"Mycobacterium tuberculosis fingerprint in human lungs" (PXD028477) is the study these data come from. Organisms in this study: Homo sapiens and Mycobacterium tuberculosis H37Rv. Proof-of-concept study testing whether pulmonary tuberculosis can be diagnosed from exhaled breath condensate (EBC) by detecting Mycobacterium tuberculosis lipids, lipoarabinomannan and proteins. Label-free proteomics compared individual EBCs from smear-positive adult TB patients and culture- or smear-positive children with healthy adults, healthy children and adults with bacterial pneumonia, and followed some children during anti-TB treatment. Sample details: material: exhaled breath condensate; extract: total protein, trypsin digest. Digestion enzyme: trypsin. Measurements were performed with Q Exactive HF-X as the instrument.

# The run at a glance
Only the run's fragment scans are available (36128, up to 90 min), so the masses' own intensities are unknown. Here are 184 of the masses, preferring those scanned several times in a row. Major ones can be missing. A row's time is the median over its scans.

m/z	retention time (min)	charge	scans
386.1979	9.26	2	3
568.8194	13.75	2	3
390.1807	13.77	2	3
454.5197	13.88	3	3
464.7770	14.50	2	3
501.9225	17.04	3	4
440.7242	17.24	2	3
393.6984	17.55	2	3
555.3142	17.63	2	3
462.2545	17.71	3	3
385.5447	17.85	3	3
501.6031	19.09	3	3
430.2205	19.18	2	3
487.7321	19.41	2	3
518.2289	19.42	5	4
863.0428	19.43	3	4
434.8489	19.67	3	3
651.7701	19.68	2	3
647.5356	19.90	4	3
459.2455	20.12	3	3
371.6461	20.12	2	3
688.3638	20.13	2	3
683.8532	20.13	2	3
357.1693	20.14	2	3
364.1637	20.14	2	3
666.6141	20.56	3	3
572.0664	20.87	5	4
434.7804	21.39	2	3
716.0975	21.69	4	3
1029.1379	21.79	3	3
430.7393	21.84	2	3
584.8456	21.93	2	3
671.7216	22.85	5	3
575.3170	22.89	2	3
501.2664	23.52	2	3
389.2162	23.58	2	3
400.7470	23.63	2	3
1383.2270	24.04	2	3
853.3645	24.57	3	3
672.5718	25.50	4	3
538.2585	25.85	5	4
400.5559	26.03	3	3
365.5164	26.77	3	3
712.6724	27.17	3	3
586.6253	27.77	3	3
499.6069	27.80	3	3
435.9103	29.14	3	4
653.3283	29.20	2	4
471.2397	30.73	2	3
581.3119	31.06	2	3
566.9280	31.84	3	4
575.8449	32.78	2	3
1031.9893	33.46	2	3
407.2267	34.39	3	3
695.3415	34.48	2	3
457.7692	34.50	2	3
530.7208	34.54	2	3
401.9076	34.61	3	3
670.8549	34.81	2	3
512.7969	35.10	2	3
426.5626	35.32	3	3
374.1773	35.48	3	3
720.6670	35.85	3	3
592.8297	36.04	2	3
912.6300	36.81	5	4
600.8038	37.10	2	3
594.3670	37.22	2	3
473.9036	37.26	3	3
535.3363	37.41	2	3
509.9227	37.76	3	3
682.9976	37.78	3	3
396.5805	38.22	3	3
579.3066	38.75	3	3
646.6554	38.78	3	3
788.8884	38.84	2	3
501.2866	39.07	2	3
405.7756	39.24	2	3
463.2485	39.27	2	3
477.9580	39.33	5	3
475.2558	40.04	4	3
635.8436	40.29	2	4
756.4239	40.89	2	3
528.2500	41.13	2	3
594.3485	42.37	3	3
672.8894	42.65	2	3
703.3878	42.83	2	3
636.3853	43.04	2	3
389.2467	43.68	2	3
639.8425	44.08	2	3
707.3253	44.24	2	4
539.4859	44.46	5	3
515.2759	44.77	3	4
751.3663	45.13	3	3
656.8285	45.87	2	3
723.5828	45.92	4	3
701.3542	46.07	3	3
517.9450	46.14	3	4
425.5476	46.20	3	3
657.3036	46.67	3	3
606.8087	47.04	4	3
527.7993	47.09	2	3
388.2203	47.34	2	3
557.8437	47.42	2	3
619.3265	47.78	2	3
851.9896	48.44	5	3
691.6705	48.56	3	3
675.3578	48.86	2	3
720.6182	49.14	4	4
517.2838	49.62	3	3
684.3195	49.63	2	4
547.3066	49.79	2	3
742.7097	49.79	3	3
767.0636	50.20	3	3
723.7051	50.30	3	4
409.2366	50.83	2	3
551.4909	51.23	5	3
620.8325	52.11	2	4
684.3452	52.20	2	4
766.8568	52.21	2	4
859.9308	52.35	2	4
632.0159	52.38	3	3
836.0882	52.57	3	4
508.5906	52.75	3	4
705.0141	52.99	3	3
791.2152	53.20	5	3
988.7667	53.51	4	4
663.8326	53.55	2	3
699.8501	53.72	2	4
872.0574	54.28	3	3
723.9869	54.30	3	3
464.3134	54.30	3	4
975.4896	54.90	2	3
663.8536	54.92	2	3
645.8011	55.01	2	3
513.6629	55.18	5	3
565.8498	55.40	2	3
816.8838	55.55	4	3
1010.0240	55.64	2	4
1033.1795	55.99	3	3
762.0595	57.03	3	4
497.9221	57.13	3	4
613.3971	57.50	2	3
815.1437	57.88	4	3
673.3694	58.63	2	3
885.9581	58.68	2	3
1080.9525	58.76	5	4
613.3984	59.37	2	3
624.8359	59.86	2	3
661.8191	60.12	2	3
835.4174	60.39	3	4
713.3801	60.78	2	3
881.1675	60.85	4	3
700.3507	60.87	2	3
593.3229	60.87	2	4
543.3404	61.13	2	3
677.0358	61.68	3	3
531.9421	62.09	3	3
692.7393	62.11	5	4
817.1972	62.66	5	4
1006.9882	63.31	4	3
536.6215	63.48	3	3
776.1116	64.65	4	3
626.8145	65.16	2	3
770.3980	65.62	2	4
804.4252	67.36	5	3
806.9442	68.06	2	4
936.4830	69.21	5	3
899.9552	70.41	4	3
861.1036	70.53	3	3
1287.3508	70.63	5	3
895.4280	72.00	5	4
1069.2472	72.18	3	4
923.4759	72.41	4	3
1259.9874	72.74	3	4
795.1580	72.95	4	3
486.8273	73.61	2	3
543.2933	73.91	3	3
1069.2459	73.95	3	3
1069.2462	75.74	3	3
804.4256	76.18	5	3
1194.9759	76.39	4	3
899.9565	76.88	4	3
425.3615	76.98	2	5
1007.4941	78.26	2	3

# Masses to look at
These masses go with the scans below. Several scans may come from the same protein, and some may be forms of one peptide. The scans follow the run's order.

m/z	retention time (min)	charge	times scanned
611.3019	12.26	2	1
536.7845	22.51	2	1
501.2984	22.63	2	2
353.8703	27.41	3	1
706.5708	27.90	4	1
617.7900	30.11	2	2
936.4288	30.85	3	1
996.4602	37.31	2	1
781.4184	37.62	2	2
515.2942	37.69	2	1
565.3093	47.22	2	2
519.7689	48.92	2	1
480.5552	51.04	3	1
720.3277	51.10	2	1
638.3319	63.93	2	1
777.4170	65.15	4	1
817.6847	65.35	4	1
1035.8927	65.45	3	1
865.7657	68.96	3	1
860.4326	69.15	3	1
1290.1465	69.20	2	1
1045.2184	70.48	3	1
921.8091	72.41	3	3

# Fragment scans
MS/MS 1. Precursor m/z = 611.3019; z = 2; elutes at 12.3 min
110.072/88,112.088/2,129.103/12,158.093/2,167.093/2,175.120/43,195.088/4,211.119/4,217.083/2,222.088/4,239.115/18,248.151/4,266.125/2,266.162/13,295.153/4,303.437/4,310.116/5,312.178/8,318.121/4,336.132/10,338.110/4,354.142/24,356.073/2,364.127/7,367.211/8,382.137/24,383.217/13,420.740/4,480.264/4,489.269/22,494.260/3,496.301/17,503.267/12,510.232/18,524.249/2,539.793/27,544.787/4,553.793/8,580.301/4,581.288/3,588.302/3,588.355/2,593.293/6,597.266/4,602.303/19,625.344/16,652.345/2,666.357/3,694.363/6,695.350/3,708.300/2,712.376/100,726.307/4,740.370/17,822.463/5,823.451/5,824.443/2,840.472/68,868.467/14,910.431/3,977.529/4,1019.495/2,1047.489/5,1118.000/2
Assignments: 712.376 y6; 110.072 imm(H); 840.472 y7; 175.120 y1; 539.793 y9++; 382.137 b3; 354.142 a3; 489.269 y8++; 602.303 prec-H2O++; 510.232 b4; 239.115 internal TH; 496.301 y4; 625.344 y5; 266.162 internal HK; 383.217 y3; 367.211 internal THK; 312.178 y2; 364.127 b3-H2O; 694.363 y6-H2O; 822.463 y7-H2O; 1047.489 b9; 823.451 y7-NH3; 480.264 y8-H2O++; 977.529 y8; 420.740 y7++; 726.307 b6; 597.266 b5; 211.119 internal TH-CO; 295.153 y2-NH3; 695.350 y6-NH3; 910.431 b8; 708.300 b6-H2O; 524.249 b9++; 217.083 a2; 158.093 y1-NH3; 1019.495 a9; 112.088 imm(R-NH3)
Best candidate: (+27.99)-DTHKSEIAHR
Probability correct: 80%
Alternatives: DT(+27.99)HKSEIAHR (prob. 5%)
Positional isomers that this scan does not fully resolve.

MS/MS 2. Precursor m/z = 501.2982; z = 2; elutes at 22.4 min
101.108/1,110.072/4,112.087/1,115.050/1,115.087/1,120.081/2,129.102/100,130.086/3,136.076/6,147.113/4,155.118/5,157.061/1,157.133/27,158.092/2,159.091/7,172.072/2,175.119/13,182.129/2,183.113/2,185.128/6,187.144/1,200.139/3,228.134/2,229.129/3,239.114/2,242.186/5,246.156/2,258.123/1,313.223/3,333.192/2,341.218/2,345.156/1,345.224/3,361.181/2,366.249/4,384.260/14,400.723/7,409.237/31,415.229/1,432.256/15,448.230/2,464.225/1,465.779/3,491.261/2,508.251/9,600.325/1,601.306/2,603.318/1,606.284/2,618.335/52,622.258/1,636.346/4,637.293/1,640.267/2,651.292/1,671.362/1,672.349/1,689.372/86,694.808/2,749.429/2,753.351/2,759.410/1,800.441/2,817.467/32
Assignments: 689.372 y6; 618.335 y5; 817.467 y7; 409.237 y7++; 157.133 a2; 432.256 y4; 384.260 b4; 175.119 y1; 159.091 imm(W); 400.723 y7-NH3++; 185.128 b2; 242.186 internal LK; 366.249 b4-H2O; 465.779 y8++; 313.223 b3; 345.224 y3; 200.139 internal KA; 229.129 y2-NH3; 246.156 y2; 800.441 y7-NH3; 158.092 y1-NH3; 601.306 y5-NH3; 112.087 imm(R-NH3); 345.156 internal AWS; 101.108 imm(K); 671.362 y6-H2O; 258.123 internal AW; 600.325 y5-H2O; 672.349 y6-NH3; 415.229 y4-NH3
Best candidate: ALKAWSVAR
Probability correct: 99%

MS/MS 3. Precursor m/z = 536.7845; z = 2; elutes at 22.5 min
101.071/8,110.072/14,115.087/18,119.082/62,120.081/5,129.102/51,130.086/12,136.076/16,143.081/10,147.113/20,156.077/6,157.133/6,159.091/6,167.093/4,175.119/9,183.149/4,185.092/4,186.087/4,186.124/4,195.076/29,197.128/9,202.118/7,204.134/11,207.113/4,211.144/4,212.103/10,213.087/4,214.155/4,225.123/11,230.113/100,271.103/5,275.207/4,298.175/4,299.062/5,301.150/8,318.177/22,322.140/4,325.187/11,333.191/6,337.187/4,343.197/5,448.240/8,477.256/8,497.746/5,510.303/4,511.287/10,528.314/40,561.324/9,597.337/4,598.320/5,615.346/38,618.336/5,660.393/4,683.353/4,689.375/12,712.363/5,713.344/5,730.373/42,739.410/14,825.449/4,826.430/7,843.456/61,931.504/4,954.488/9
Assignments: 230.113 b2; 843.456 y8; 129.102 y1-H2O; 730.373 y7; 528.314 y5; 615.346 y6; 318.177 y3; 147.113 y1; 130.086 y1-NH3; 325.187 b3-H2O; 204.134 y2; 212.103 b2-H2O; 511.287 y5-NH3; 954.488 y9-NH3; 477.256 y9-H2O++; 301.150 y3-NH3; 101.071 imm(Q); 826.430 y8-NH3; 202.118 a2; 712.363 y7-H2O; 598.320 y6-NH3; 713.344 y7-NH3; 343.197 b3; 597.337 y6-H2O; 825.449 y8-H2O; 185.092 internal SP; 186.124 y2-H2O; 298.175 internal SPL; 183.149 internal PL-CO; 213.087 b2-NH3; 211.144 internal PL
Best candidate: TQIDSPLNGK
Probability correct: 99%

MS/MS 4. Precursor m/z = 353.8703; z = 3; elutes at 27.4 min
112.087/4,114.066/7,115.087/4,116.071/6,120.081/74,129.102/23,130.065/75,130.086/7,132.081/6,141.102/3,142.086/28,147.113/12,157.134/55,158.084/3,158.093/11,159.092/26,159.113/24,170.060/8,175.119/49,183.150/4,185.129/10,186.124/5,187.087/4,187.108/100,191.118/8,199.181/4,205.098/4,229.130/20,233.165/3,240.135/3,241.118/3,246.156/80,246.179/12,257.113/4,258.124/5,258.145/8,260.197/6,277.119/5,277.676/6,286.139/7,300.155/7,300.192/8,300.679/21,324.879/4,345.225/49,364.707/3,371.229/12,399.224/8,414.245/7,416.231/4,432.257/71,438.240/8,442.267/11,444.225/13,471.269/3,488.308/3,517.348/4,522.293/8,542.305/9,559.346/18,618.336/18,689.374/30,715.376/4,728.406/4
Against scan 2, this peptide measures about 58.01 Da heavier. Recurring here: scan 2's b2, y1, y2, y3, y4, y5 and y6. Moved by the same mass, divided by the ion's charge: scan 2's b3 to 371.229, b4 to 442.267, y7++ to 438.240.
Assignments: 187.108 internal SV; 246.156 y2; 432.257 y4; 157.134 a2; 345.225 y3; 175.119 y1; 689.374 y6; 159.092 imm(W); 159.113 internal SV-CO; 229.130 y2-NH3; 618.336 y5; 444.225 internal K(+58.01)AW; 371.229 b3; 158.093 y1-NH3; 442.267 b4; 185.129 b2; 300.192 internal LK(+58.01); 258.145 internal K(+58.01)A; 438.240 y7++; 414.245 y4-H2O; 258.124 internal AW; 715.376 b6; 112.087 imm(R-NH3)
Best candidate: ALK(+58.01)AWSVAR
Probability correct: 75%

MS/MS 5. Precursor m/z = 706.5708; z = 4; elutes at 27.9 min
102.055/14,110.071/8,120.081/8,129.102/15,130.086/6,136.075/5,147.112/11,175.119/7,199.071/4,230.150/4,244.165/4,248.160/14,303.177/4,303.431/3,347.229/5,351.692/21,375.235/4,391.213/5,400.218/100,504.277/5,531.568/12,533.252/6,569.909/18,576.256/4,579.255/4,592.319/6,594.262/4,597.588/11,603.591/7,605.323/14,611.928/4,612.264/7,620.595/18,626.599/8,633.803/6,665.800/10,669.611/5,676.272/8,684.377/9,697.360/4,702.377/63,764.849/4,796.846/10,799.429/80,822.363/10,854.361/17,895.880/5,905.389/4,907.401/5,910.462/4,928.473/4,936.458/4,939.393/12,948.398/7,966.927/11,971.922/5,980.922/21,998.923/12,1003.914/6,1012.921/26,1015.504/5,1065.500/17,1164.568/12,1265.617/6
Assignments: 400.218 y7++; 799.429 y7; 702.377 y6; 1012.921 b17++; 351.692 y6++; 569.909 b14+++; 1065.500 y18-H2O++; 854.361 b14++; 102.055 imm(E); 605.323 y5; 939.393 b16-H2O++; 531.568 b13+++; 665.800 b11++; 796.846 b13++; 120.081 imm(F); 676.272 b6; 110.071 imm(H); 948.398 b16++; 175.119 y1; 603.591 b15+++; 1003.914 b17-H2O++; 895.880 b15-H2O++; 391.213 y7-H2O++; 1015.504 y9; 504.277 y4; 375.235 y3; 928.473 y8; 910.462 y8-H2O
Best candidate: AEM(+15.99)GRN(+0.98)RDFVHFDDTSEPPTETVR
Probability correct: 90%

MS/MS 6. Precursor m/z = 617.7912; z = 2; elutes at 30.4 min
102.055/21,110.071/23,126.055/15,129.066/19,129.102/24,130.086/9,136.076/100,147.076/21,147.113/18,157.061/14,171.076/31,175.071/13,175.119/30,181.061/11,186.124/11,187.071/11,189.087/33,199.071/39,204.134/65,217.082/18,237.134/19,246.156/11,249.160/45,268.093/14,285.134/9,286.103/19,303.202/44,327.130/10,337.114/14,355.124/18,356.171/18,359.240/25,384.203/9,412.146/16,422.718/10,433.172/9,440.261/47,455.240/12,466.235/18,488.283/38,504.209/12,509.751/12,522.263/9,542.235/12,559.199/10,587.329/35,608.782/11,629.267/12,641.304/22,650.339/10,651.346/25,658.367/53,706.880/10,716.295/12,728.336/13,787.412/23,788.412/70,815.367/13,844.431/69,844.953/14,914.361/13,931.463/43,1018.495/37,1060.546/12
Assignments: none
Best candidate: no reliable match

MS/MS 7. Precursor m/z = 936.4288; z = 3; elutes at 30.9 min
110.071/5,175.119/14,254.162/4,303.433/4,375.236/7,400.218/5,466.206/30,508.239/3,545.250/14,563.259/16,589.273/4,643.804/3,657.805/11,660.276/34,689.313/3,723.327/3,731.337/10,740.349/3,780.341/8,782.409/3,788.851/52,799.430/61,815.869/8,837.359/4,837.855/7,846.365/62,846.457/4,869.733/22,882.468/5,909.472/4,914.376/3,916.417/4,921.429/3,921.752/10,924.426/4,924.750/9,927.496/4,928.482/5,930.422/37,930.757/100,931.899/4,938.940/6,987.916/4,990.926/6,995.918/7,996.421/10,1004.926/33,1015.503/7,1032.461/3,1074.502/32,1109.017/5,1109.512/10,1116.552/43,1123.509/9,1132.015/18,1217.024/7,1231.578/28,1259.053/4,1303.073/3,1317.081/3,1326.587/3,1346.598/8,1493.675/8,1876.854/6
Against scan 5, this peptide measures about 15.99 Da lighter. The peaks in common include scan 5's y1, y3, y7, y7++ and y9. Moved by the same mass, divided by the ion's charge: scan 5's b6 to 660.276, b11++ to 657.805, b13++ to 788.851, b14++ to 846.365, b17++ to 1004.926.
Assignments: 930.757 prec-NH3+++; 846.365 b14++; 799.430 y7; 788.851 b13++; 1116.552 y10; 930.422 prec-H2O+++; 660.276 b6; 1004.926 b17++; 1074.502 y18++; 466.206 b8++; 1231.578 y11; 869.733 y22+++; 1132.015 y19++; 545.250 b5; 175.119 y1; 657.805 b11++; 996.421 b17-NH3++; 731.337 b12++; 1123.509 y19-NH3++; 1346.598 y12; 1493.675 y13; 815.869 y14++; 780.341 b13-NH3++; 1015.503 y9; 375.236 y3; 995.918 b17-H2O++; 837.855 b14-NH3++; 1217.024 b21++; 938.940 y16++; 1876.854 y16; 400.218 y7++; 110.071 imm(H); 589.273 b10++; 837.359 b14-H2O++; 931.899 b16-NH3++; 914.376 b8-NH3; 782.409 y7-NH3; 1317.081 b23++
Best candidate: AEMGRN(+0.98)RDFVHFDDTSEPPTETVR
Probability correct: 99%

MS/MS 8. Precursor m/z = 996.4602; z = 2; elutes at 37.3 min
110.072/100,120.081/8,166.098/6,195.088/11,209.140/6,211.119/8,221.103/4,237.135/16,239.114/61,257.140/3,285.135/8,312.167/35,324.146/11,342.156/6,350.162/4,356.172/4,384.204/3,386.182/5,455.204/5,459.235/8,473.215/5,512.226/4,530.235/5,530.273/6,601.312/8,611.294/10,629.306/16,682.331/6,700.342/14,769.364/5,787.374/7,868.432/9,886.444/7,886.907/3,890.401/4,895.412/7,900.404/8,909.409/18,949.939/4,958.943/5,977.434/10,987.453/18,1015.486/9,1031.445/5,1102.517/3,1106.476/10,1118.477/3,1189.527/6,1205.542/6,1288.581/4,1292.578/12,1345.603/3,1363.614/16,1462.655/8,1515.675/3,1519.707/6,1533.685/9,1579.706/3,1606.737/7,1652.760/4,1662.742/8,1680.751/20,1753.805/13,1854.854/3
Assignments: 110.072 imm(H); 239.114 b2; 312.167 y3; 1680.751 b17; 909.409 b18++; 987.453 prec-H2O++; 1363.614 y14; 629.306 b6; 237.135 internal HV; 700.342 b7; 1753.805 y18; 1292.578 y13; 1106.476 y11; 977.434 y10; 611.294 b6-H2O; 1533.685 b16; 1015.486 b10; 868.432 b9-H2O; 900.404 b18-H2O++; 459.235 y4; 211.119 a2; 601.312 a6; 1662.742 b17-H2O; 120.081 imm(F); 285.135 internal FH; 1462.655 b15; 1606.737 y17; 886.444 b9; 787.374 b8; 209.140 internal HV-CO; 530.273 y5; 1519.707 y16; 1205.542 y12; 682.331 b7-H2O; 769.364 b8-H2O; 958.943 b19++; 386.182 b3; 473.215 b4; 455.204 b4-H2O; 530.235 b5; 356.172 internal AFH; 221.103 b2-H2O; 949.939 b19-H2O++; 890.401 y9; 512.226 b5-H2O; 1652.760 a17; 257.140 internal FH-CO; 1102.517 b11; 384.204 internal FHV; 1515.675 b16-H2O; 1345.603 y14-H2O; 1854.854 y19
Best candidate: HTFSGVASVESSSGEAFHVG
Probability correct: 99%

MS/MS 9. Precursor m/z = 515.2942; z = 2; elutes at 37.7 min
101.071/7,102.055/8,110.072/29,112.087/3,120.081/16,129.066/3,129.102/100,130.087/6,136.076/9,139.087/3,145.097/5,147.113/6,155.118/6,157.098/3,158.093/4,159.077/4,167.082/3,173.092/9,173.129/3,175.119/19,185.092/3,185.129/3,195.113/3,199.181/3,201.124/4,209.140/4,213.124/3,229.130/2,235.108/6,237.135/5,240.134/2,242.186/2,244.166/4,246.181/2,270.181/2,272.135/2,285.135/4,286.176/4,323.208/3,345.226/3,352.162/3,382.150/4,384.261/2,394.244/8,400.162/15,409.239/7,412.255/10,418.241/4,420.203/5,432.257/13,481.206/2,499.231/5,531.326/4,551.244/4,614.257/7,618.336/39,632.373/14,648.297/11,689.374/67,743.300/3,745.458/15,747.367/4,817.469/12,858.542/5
Against scan 2, the neutral mass is about 27.99 Da heavier. Shared peaks include scan 2's y1, y3, y4, y5, y6, y7 and y7++. Shifted by that mass: scan 2's b2 to 213.124, b4 to 412.255.
Assignments: 689.374 y6; 618.336 y5; 175.119 y1; 432.257 y4; 817.469 y7; 412.255 b4; 394.244 b4-H2O; 409.239 y7++; 158.093 y1-NH3; 195.113 b2-H2O; 323.208 b3-H2O; 213.124 b2; 112.087 imm(R-NH3); 345.226 y3; 185.129 a2; 384.261 a4; 229.130 y2-NH3
Best candidate: (+27.99)-ALKAWSVAR
Probability correct: 85%

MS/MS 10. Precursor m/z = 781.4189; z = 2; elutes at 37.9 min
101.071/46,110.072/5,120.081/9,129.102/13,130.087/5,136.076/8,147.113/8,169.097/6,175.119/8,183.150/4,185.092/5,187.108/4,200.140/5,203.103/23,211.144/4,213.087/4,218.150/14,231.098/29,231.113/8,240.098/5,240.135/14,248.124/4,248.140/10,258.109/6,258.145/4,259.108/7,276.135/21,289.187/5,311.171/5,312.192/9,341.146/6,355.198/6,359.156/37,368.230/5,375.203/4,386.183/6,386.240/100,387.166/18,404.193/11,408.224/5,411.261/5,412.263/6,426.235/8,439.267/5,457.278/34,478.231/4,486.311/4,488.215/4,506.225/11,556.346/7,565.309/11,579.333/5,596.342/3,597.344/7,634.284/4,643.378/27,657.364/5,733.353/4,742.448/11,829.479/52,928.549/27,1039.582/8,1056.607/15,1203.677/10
Assignments: 386.240 y4; 829.479 y9; 101.071 imm(Q); 359.156 b3; 457.278 y5; 231.098 b2; 643.378 y7; 928.549 y10; 203.103 a2; 276.135 internal QF; 1056.607 y11; 218.150 y2; 240.135 internal APA; 129.102 y1-H2O; 742.448 y8; 404.193 internal QFQ; 506.225 b4; 1203.677 y12; 248.140 internal QF-CO; 120.081 imm(F); 147.113 y1; 1039.582 y11-NH3; 556.346 y6; 258.109 internal EQ; 355.198 internal SVAP; 169.097 internal AP; 341.146 b3-H2O; 240.098 internal EQ-H2O; 657.364 y13-H2O++; 289.187 y3; 311.171 internal APAA; 200.140 y2-H2O; 368.230 y4-H2O; 130.087 y1-NH3; 258.145 internal SVA; 375.203 internal FQV; 634.284 b5; 478.231 a4; 733.353 b6; 187.108 internal VS; 213.087 b2-H2O; 488.215 b4-H2O
Best candidate: TEQFQVSVSVAPAAK
Probability correct: 99%

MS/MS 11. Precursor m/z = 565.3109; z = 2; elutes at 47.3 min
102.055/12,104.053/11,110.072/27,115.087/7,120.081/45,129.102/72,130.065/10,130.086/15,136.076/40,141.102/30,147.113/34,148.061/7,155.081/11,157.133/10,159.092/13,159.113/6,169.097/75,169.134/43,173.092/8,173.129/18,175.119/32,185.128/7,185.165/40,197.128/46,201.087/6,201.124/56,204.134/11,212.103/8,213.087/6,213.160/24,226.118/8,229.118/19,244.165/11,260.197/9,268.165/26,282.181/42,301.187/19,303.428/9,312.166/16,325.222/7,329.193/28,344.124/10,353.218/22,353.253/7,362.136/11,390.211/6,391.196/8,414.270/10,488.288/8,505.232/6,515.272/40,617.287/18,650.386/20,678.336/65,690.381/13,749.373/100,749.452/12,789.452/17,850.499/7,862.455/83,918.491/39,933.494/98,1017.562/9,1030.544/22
Assignments: 749.373 y6; 933.494 y8; 862.455 y7; 169.097 internal PA; 678.336 y5; 197.128 b2; 169.134 a2; 282.181 internal PAL; 515.272 y4; 136.076 imm(Y); 175.119 y1; 141.102 internal PA-CO; 329.193 y3; 268.165 b3; 1030.544 y9; 353.218 internal PALA; 312.166 y3-NH3; 159.092 imm(W); 155.081 internal PG; 157.133 internal AL-CO; 185.128 internal AL
Best candidate: VPALAYWPGR
Probability correct: 99%
Protein: Arylsulfatase G (ARSG, Q96EG1)

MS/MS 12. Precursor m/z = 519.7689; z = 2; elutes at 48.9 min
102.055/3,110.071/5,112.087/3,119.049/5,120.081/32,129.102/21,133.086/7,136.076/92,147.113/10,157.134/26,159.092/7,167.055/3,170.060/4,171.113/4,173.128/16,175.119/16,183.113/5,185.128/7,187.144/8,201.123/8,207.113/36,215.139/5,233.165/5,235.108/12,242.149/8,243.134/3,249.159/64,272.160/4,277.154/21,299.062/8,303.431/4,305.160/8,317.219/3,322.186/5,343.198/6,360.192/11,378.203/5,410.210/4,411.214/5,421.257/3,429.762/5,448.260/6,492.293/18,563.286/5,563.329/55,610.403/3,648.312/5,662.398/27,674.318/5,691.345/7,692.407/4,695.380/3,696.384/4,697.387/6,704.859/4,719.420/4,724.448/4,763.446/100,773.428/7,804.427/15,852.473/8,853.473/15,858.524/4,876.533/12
Assignments: 207.113 a2; 120.081 imm(F); 129.102 y1-H2O; 804.427 y7; 235.108 b2; 147.113 y1; 691.345 y6; 448.260 y4; 674.318 y6-NH3; 563.286 y5; 317.219 y3
Best candidate: SFLQDMGLK
Probability correct: 95%

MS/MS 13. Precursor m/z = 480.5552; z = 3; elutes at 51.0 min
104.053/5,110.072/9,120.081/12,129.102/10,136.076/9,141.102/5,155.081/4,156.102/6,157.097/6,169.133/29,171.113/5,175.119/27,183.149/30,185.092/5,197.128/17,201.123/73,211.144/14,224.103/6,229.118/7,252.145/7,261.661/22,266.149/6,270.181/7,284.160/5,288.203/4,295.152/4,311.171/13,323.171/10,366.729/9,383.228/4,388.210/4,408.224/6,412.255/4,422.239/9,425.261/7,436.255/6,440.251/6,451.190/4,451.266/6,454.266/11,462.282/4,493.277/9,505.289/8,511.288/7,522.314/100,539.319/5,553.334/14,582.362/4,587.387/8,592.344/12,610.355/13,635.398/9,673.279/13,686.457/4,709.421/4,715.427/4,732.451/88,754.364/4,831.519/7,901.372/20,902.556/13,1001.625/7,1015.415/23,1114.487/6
Assignments: 201.123 a2; 175.119 y1; 1015.415 y7; 901.372 y6; 311.171 internal PVN; 673.279 y4; 136.076 imm(Y); 229.118 b2; 451.266 y3; 1114.487 y8; 408.224 internal PVNP; 104.053 imm(M); 451.190 y6++
Best candidate: DIPVNPMC(+119.00)IYR
Probability correct: 90%

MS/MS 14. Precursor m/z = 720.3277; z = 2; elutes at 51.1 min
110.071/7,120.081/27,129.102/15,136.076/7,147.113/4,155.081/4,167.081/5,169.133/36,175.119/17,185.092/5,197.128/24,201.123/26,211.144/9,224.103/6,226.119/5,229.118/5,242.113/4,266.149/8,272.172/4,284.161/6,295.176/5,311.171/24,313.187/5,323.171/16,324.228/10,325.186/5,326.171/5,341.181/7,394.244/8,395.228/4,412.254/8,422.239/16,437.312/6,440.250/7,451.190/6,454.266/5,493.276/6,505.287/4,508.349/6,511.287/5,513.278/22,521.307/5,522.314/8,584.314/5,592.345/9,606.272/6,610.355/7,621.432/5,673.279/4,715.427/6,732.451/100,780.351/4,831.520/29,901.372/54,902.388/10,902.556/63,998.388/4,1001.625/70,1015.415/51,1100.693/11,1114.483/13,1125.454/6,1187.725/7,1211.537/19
Same neutral mass as scan 13, at another charge and at about the same time. The peaks in common include scan 13's b2, y1, y4, y6, y6++, y7 and y8.
Assignments: 901.372 y6; 1015.415 y7; 201.123 a2; 311.171 internal PVN; 1211.537 y9; 175.119 y1; 1114.483 y8; 136.076 imm(Y); 606.272 y9++; 451.190 y6++; 229.118 b2; 326.171 b3; 673.279 y4; 998.388 y7-NH3
Best candidate: DIPVNPMC(+119.00)IYR
Probability correct: 85%

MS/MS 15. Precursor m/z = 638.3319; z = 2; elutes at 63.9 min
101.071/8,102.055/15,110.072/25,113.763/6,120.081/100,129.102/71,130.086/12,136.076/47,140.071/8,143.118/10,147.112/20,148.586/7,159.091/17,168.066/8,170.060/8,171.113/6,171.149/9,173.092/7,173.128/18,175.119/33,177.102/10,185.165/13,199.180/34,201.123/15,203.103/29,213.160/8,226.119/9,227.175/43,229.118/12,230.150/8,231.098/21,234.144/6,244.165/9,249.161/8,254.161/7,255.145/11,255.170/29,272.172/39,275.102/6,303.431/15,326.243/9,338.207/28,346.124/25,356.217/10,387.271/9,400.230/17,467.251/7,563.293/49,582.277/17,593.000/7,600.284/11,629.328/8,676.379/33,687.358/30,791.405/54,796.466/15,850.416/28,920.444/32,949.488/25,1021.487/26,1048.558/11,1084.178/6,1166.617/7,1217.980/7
Assignments: 791.405 y6; 563.293 y4; 136.076 imm(Y); 227.175 a2; 272.172 y2; 676.379 y5; 175.119 y1; 920.444 y7; 255.170 b2; 338.207 b3-H2O; 1021.487 y8; 346.124 internal TED; 400.230 y3; 582.277 b5-H2O; 102.055 imm(E); 600.284 b5; 255.145 y2-NH3; 356.217 b3; 101.071 imm(Q); 629.328 prec-H2O++; 467.251 b4-H2O; 254.161 y2-H2O
Best candidate: (+27.99)-LLTEDIYQPR
Probability correct: 85%

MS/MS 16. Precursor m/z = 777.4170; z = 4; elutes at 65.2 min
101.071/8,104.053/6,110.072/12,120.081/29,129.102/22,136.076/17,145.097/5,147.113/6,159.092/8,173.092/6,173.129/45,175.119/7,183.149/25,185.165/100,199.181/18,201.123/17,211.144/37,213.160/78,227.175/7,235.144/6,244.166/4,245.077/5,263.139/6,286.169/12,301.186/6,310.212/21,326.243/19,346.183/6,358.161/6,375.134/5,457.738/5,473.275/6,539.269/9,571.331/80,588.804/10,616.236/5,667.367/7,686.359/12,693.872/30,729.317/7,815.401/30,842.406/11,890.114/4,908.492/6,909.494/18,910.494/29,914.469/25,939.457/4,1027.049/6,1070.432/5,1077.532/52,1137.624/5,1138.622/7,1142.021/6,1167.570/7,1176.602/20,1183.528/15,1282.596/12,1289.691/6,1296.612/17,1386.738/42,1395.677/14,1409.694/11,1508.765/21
Assignments: 185.165 a2; 571.331 y5; 213.160 b2; 1077.532 y9; 1386.738 y12; 211.144 internal PL; 693.872 y12++; 815.401 y7; 120.081 imm(F); 183.149 internal PL-CO; 914.469 y8; 310.212 internal LVP; 1508.765 b13; 1176.602 y10; 326.243 b3; 909.494 b16++; 199.181 internal LL-CO; 136.076 imm(Y); 686.359 y6; 286.169 y5++; 110.072 imm(H); 588.804 y10++; 539.269 y9++; 667.367 internal PLN(+0.98)ELV; 175.119 y1; 227.175 internal LL; 235.144 internal VY-CO; 1289.691 y11; 473.275 internal PLVY; 263.139 internal VY; 1027.049 y18++; 358.161 internal LDE; 346.183 y3; 457.738 y8++; 245.077 internal DE; 1137.624 b20-H2O++; 890.114 y23+++
Best candidate: IVLLDESFHPLN(+0.98)ELVPLVYVEDPKGNR
Probability correct: 90%

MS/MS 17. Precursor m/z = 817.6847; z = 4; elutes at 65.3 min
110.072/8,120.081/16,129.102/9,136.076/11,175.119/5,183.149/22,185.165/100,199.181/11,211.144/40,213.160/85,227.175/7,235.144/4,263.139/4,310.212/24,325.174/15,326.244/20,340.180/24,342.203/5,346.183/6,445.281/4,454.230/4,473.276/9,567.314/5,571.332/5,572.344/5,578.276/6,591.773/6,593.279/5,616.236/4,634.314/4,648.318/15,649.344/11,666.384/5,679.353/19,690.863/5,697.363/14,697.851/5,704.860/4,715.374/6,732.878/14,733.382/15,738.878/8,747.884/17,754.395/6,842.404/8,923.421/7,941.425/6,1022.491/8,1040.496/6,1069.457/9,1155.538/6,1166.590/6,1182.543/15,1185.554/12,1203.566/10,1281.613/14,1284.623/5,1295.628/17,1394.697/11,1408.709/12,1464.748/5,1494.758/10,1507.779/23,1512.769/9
Assignments: 185.165 a2; 213.160 b2; 310.212 internal LVP; 1507.779 b13; 326.244 b3; 120.081 imm(F); 733.382 y5; 136.076 imm(Y); 473.276 internal PLVY; 110.072 imm(H); 346.183 y3; 754.395 b13++; 175.119 y1; 572.344 internal PLVYV; 666.384 internal PLNELV; 567.314 internal PLNEL; 342.203 internal LLD; 454.230 internal PLNE
Best candidate: IVLLDESFHPLNELVPLVYVEDPK(+162.05)GNR
Probability correct: 40%

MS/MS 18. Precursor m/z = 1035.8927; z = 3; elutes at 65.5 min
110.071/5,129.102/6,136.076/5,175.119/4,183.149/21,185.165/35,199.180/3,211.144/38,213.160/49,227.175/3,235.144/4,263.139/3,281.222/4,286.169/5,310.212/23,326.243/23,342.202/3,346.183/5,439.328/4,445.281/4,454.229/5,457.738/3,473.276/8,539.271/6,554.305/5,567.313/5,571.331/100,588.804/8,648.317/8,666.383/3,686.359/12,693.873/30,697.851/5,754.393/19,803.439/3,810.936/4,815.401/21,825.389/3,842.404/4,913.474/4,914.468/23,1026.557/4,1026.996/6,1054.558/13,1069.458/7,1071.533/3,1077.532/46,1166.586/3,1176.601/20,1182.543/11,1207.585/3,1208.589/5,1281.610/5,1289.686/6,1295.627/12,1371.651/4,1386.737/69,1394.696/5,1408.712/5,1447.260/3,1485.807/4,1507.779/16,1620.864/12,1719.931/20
Against scan 16, this peptide measures about 0.98 Da lighter. Recurring here: that scan's y8++, y9, y9++, y10, y10++, y11, y12 and y12++. Shifted by that mass, divided by the ion's charge: scan 16's b13 to 1507.779, y18++ to 1026.557.
Assignments: 571.331 y5; 1386.737 y12; 213.160 b2; 1077.532 y9; 211.144 internal PL; 185.165 a2; 693.873 y12++; 326.243 b3; 914.468 y8; 310.212 internal LVP; 815.401 y7; 183.149 internal PL-CO; 1176.601 y10; 1719.931 b15; 754.393 b13++; 1507.779 b13; 1054.558 b9; 686.359 y6; 1620.864 b14; 588.804 y10++; 473.276 internal PLVY; 539.271 y9++; 1289.686 y11; 286.169 y5++; 110.071 imm(H); 346.183 y3; 567.313 internal PLNEL; 454.229 internal PLNE; 136.076 imm(Y); 554.305 y5-NH3; 175.119 y1; 1485.807 y13; 1026.557 y18++; 439.328 b4; 810.936 b14++; 235.144 internal VY-CO; 342.202 internal LLD; 666.383 internal PLNELV; 263.139 internal VY; 1447.260 y25++; 457.738 y8++; 199.180 internal LL-CO; 227.175 internal LL
Best candidate: IVLLDESFHPLNELVPLVYVEDPKGNR
Probability correct: 99%

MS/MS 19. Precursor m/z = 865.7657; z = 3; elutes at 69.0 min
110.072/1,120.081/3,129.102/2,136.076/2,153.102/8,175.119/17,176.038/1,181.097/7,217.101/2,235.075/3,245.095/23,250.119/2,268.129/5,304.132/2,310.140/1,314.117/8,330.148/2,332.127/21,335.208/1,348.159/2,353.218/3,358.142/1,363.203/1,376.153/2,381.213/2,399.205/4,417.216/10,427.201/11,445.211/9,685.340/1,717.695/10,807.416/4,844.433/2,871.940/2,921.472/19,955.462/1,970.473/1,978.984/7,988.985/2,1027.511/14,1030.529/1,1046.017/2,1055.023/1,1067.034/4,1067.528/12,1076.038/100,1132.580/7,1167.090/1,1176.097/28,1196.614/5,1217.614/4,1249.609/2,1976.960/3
Assignments: 1076.038 y17++; 1176.097 y19++; 245.095 b2; 332.127 b3; 921.472 y14++; 175.119 y1; 1027.511 y16++; 1067.528 y17-NH3++; 427.201 b4-H2O; 417.216 a4; 445.211 b4; 314.117 b3-H2O; 978.984 y15++; 181.097 b2-CH4SO; 1132.580 y18++; 268.129 b3-CH4SO; 1196.614 y9; 807.416 y12++; 1217.614 y20-CH4SO++; 1067.034 y17-H2O++; 120.081 imm(F); 235.075 internal M(+15.99)S; 348.159 internal M(+15.99)SL; 1249.609 y20++; 871.940 y13++; 381.213 b4-CH4SO; 844.433 prec-CH4SO+++; 330.148 internal M(+15.99)SL-H2O; 217.101 a2; 304.132 a3; 136.076 imm(Y); 1167.090 y19-H2O++; 970.473 y15-NH3++; 310.140 internal PPD
Best candidate: PM(+15.99)SLPPDVEFNRPFLC(+57.02)ILYDR
Probability correct: 90%
Alternatives: P(+15.99)MSLPPDVEFNRPFLC(+57.02)ILYDR (prob. 5%)
Positional isomers that this scan does not fully resolve.

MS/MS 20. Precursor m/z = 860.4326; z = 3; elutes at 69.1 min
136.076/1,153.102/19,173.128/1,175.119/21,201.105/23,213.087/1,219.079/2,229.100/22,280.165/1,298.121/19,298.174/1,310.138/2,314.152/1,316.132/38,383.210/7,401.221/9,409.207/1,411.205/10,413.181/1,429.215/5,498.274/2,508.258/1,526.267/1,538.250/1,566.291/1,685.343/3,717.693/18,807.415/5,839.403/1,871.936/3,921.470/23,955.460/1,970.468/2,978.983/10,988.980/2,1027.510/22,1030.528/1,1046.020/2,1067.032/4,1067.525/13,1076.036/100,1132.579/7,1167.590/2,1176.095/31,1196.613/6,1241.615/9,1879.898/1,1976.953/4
Against scan 19, the neutral mass is about 16.00 Da lighter. Shared peaks include that scan's y12++, y13++, y14++, y15++, y16++, y17++, y18++ and y19++. Shifted by that mass, divided by the ion's charge: scan 19's b2 to 229.100, b3 to 316.132, b4 to 429.215, y20++ to 1241.615.
Assignments: 1076.036 y17++; 316.132 b3; 1176.095 y19++; 921.470 y14++; 201.105 a2; 1027.510 y16++; 229.100 b2; 175.119 y1; 298.121 b3-H2O; 1067.525 y17-NH3++; 978.983 y15++; 411.205 b4-H2O; 1241.615 y20++; 401.221 a4; 1132.579 y18++; 1196.613 y9; 807.415 y12++; 429.215 b4; 1067.032 y17-H2O++; 871.936 y13++; 310.138 internal PPD; 498.274 a5; 219.079 internal MS; 1167.590 y19-NH3++; 970.468 y15-NH3++; 213.087 internal PD; 538.250 internal PPDVE; 409.207 internal PPDV; 280.165 internal SLP-H2O; 298.174 internal SLP; 136.076 imm(Y); 839.403 y6; 526.267 b5; 508.258 b5-H2O; 566.291 y4
Best candidate: PMSLPPDVEFNRPFLC(+57.02)ILYDR
Probability correct: 99%

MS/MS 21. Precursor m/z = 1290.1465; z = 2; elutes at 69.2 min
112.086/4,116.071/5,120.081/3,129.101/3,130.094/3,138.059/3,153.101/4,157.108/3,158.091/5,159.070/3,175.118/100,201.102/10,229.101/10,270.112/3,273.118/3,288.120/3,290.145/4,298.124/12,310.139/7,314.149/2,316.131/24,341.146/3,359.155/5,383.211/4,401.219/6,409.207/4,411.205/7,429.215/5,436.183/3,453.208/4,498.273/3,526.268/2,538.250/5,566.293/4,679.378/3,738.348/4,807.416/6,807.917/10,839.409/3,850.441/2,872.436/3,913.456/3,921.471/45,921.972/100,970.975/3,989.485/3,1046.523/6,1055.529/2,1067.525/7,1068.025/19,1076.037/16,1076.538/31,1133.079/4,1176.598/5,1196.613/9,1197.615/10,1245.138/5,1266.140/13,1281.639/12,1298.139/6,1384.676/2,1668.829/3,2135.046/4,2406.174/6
The same neutral mass as scan 20, at another charge and at about the same time. The peaks in common include scan 20's b5, y1, y4, y6, y9, y12++, y14++ and y17++.
Assignments: 175.118 y1; 921.471 y14++; 1076.538 y17++ M+1; 316.131 b3; 1076.037 y17++; 1281.639 prec-NH3++; 298.124 b3-H2O; 807.917 y12++ M+1; 229.101 b2; 1197.615 y9 M+1; 1196.613 y9; 411.205 b4-H2O; 1067.525 y17-NH3++; 310.139 internal PPD; 401.219 a4; 807.416 y12++; 158.091 y1-NH3; 429.215 b4; 538.250 internal PPDVE; 453.208 y3; 112.086 imm(R-NH3); 290.145 y2; 566.293 y4; 409.207 internal PPDV; 738.348 b7; 157.108 y1-H2O; 273.118 y2-NH3; 498.273 a5; 839.409 y6; 436.183 y3-NH3; 120.081 imm(F); 679.378 y5; 1055.529 b18-NH3++; 526.268 b5
Best candidate: PMSLPPDVEFNRPFLC(+57.02)ILYDR
Probability correct: 99%

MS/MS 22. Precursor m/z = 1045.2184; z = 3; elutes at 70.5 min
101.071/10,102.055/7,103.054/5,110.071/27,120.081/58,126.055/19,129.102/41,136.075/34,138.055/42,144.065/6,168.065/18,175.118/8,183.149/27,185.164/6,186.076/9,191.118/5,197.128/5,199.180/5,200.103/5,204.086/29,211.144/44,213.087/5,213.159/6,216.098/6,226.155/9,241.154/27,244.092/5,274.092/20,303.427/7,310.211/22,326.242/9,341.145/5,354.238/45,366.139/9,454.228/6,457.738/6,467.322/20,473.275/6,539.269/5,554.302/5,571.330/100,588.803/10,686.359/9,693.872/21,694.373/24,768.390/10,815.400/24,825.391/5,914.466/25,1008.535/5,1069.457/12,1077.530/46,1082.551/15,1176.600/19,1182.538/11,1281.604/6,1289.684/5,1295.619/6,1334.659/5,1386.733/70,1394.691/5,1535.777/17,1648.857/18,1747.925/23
Relative to scan 18, this peptide measures about 27.98 Da heavier. Recurring here: scan 18's y8++, y9, y9++, y10, y10++, y11, y12 and y12++. Moved by the same mass, divided by the ion's charge: scan 18's b9 to 1082.551, b13 to 1535.777, b13++ to 768.390, b14 to 1648.857, b15 to 1747.925.
Assignments: 571.330 y5; 1386.733 y12; 120.081 imm(F); 1077.530 y9; 354.238 b3; 211.144 internal PL; 136.075 imm(Y); 110.071 imm(H); 183.149 internal PL-CO; 241.154 b2; 914.466 y8; 815.400 y7; 694.373 y12++ M+1; 1747.925 b15; 310.211 internal LVP; 693.872 y12++; 467.322 b4; 1176.600 y10; 1648.857 b14; 1535.777 b13; 1082.551 b9; 768.390 b13++; 588.803 y10++; 226.155 internal PK; 686.359 y6; 326.242 a3; 175.118 y1; 102.055 imm(E); 454.228 internal PLNE; 473.275 internal PLVY; 213.159 a2; 457.738 y8++; 216.098 internal NE-CO; 1289.684 y11; 554.302 y5-NH3; 197.128 internal VP; 213.087 internal DP; 539.269 y9++; 244.092 internal NE
Best candidate: (+27.99)-IVLLDESFHPLNELVPLVYVEDPKGNR
Probability correct: 80%

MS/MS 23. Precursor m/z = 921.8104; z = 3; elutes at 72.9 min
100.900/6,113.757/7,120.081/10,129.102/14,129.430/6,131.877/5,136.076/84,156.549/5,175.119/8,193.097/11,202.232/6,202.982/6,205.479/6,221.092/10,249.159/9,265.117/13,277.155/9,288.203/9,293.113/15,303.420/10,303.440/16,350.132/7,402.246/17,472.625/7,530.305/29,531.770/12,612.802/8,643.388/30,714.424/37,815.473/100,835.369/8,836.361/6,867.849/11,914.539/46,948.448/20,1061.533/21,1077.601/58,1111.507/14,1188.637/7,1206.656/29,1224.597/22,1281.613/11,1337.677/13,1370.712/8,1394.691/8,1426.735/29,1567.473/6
Assignments: 815.473 y7; 136.076 imm(Y); 1077.601 y9; 914.539 y8; 714.424 y6; 643.388 y5; 1206.656 y10; 1426.735 y12; 530.305 y4; 1224.597 b10; 1061.533 b9; 948.448 b8; 402.246 y3; 293.113 internal YE; 1337.677 b11; 265.117 internal YE-CO; 193.097 internal GY-CO; 221.092 internal GY; 120.081 imm(F); 277.155 internal LY; 249.159 internal LY-CO; 288.203 y2; 175.119 y1; 1394.691 b12; 612.802 b10++; 1188.637 y10-H2O; 350.132 internal GYE
Best candidate: IPSKMDFELYLGYEYVTALQNLR
Probability correct: 99%

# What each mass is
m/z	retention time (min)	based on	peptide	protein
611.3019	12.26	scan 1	(+27.99)-DTHKSEIAHR (site uncertain)	-
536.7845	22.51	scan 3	TQIDSPLNGK	-
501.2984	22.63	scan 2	ALKAWSVAR	-
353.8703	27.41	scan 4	ALK(+58.01)AWSVAR (uncertain)	-
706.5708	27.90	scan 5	AEM(+15.99)GRN(+0.98)RDFVHFDDTSEPPTETVR	-
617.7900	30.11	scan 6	unassigned	-
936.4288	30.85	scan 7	AEMGRN(+0.98)RDFVHFDDTSEPPTETVR	-
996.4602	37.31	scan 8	HTFSGVASVESSSGEAFHVG	-
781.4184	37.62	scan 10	TEQFQVSVSVAPAAK	-
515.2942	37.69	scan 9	(+27.99)-ALKAWSVAR	-
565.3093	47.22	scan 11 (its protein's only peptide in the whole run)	VPALAYWPGR	ARSG (rests on one peptide)
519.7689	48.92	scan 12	SFLQDMGLK	-
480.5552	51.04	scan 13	DIPVNPMC(+119.00)IYR	-
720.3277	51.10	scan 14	DIPVNPMC(+119.00)IYR	-
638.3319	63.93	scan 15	(+27.99)-LLTEDIYQPR	-
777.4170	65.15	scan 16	IVLLDESFHPLN(+0.98)ELVPLVYVEDPKGNR	-
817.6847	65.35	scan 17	IVLLDESFHPLNELVPLVYVEDPK(+162.05)GNR (only a guess)	-
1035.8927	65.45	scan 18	IVLLDESFHPLNELVPLVYVEDPKGNR	-
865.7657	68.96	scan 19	PM(+15.99)SLPPDVEFNRPFLC(+57.02)ILYDR (site uncertain)	-
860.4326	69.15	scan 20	PMSLPPDVEFNRPFLC(+57.02)ILYDR	-
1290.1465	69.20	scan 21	PMSLPPDVEFNRPFLC(+57.02)ILYDR	-
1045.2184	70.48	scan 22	(+27.99)-IVLLDESFHPLNELVPLVYVEDPKGNR (uncertain)	-
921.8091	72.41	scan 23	IPSKMDFELYLGYEYVTALQNLR	-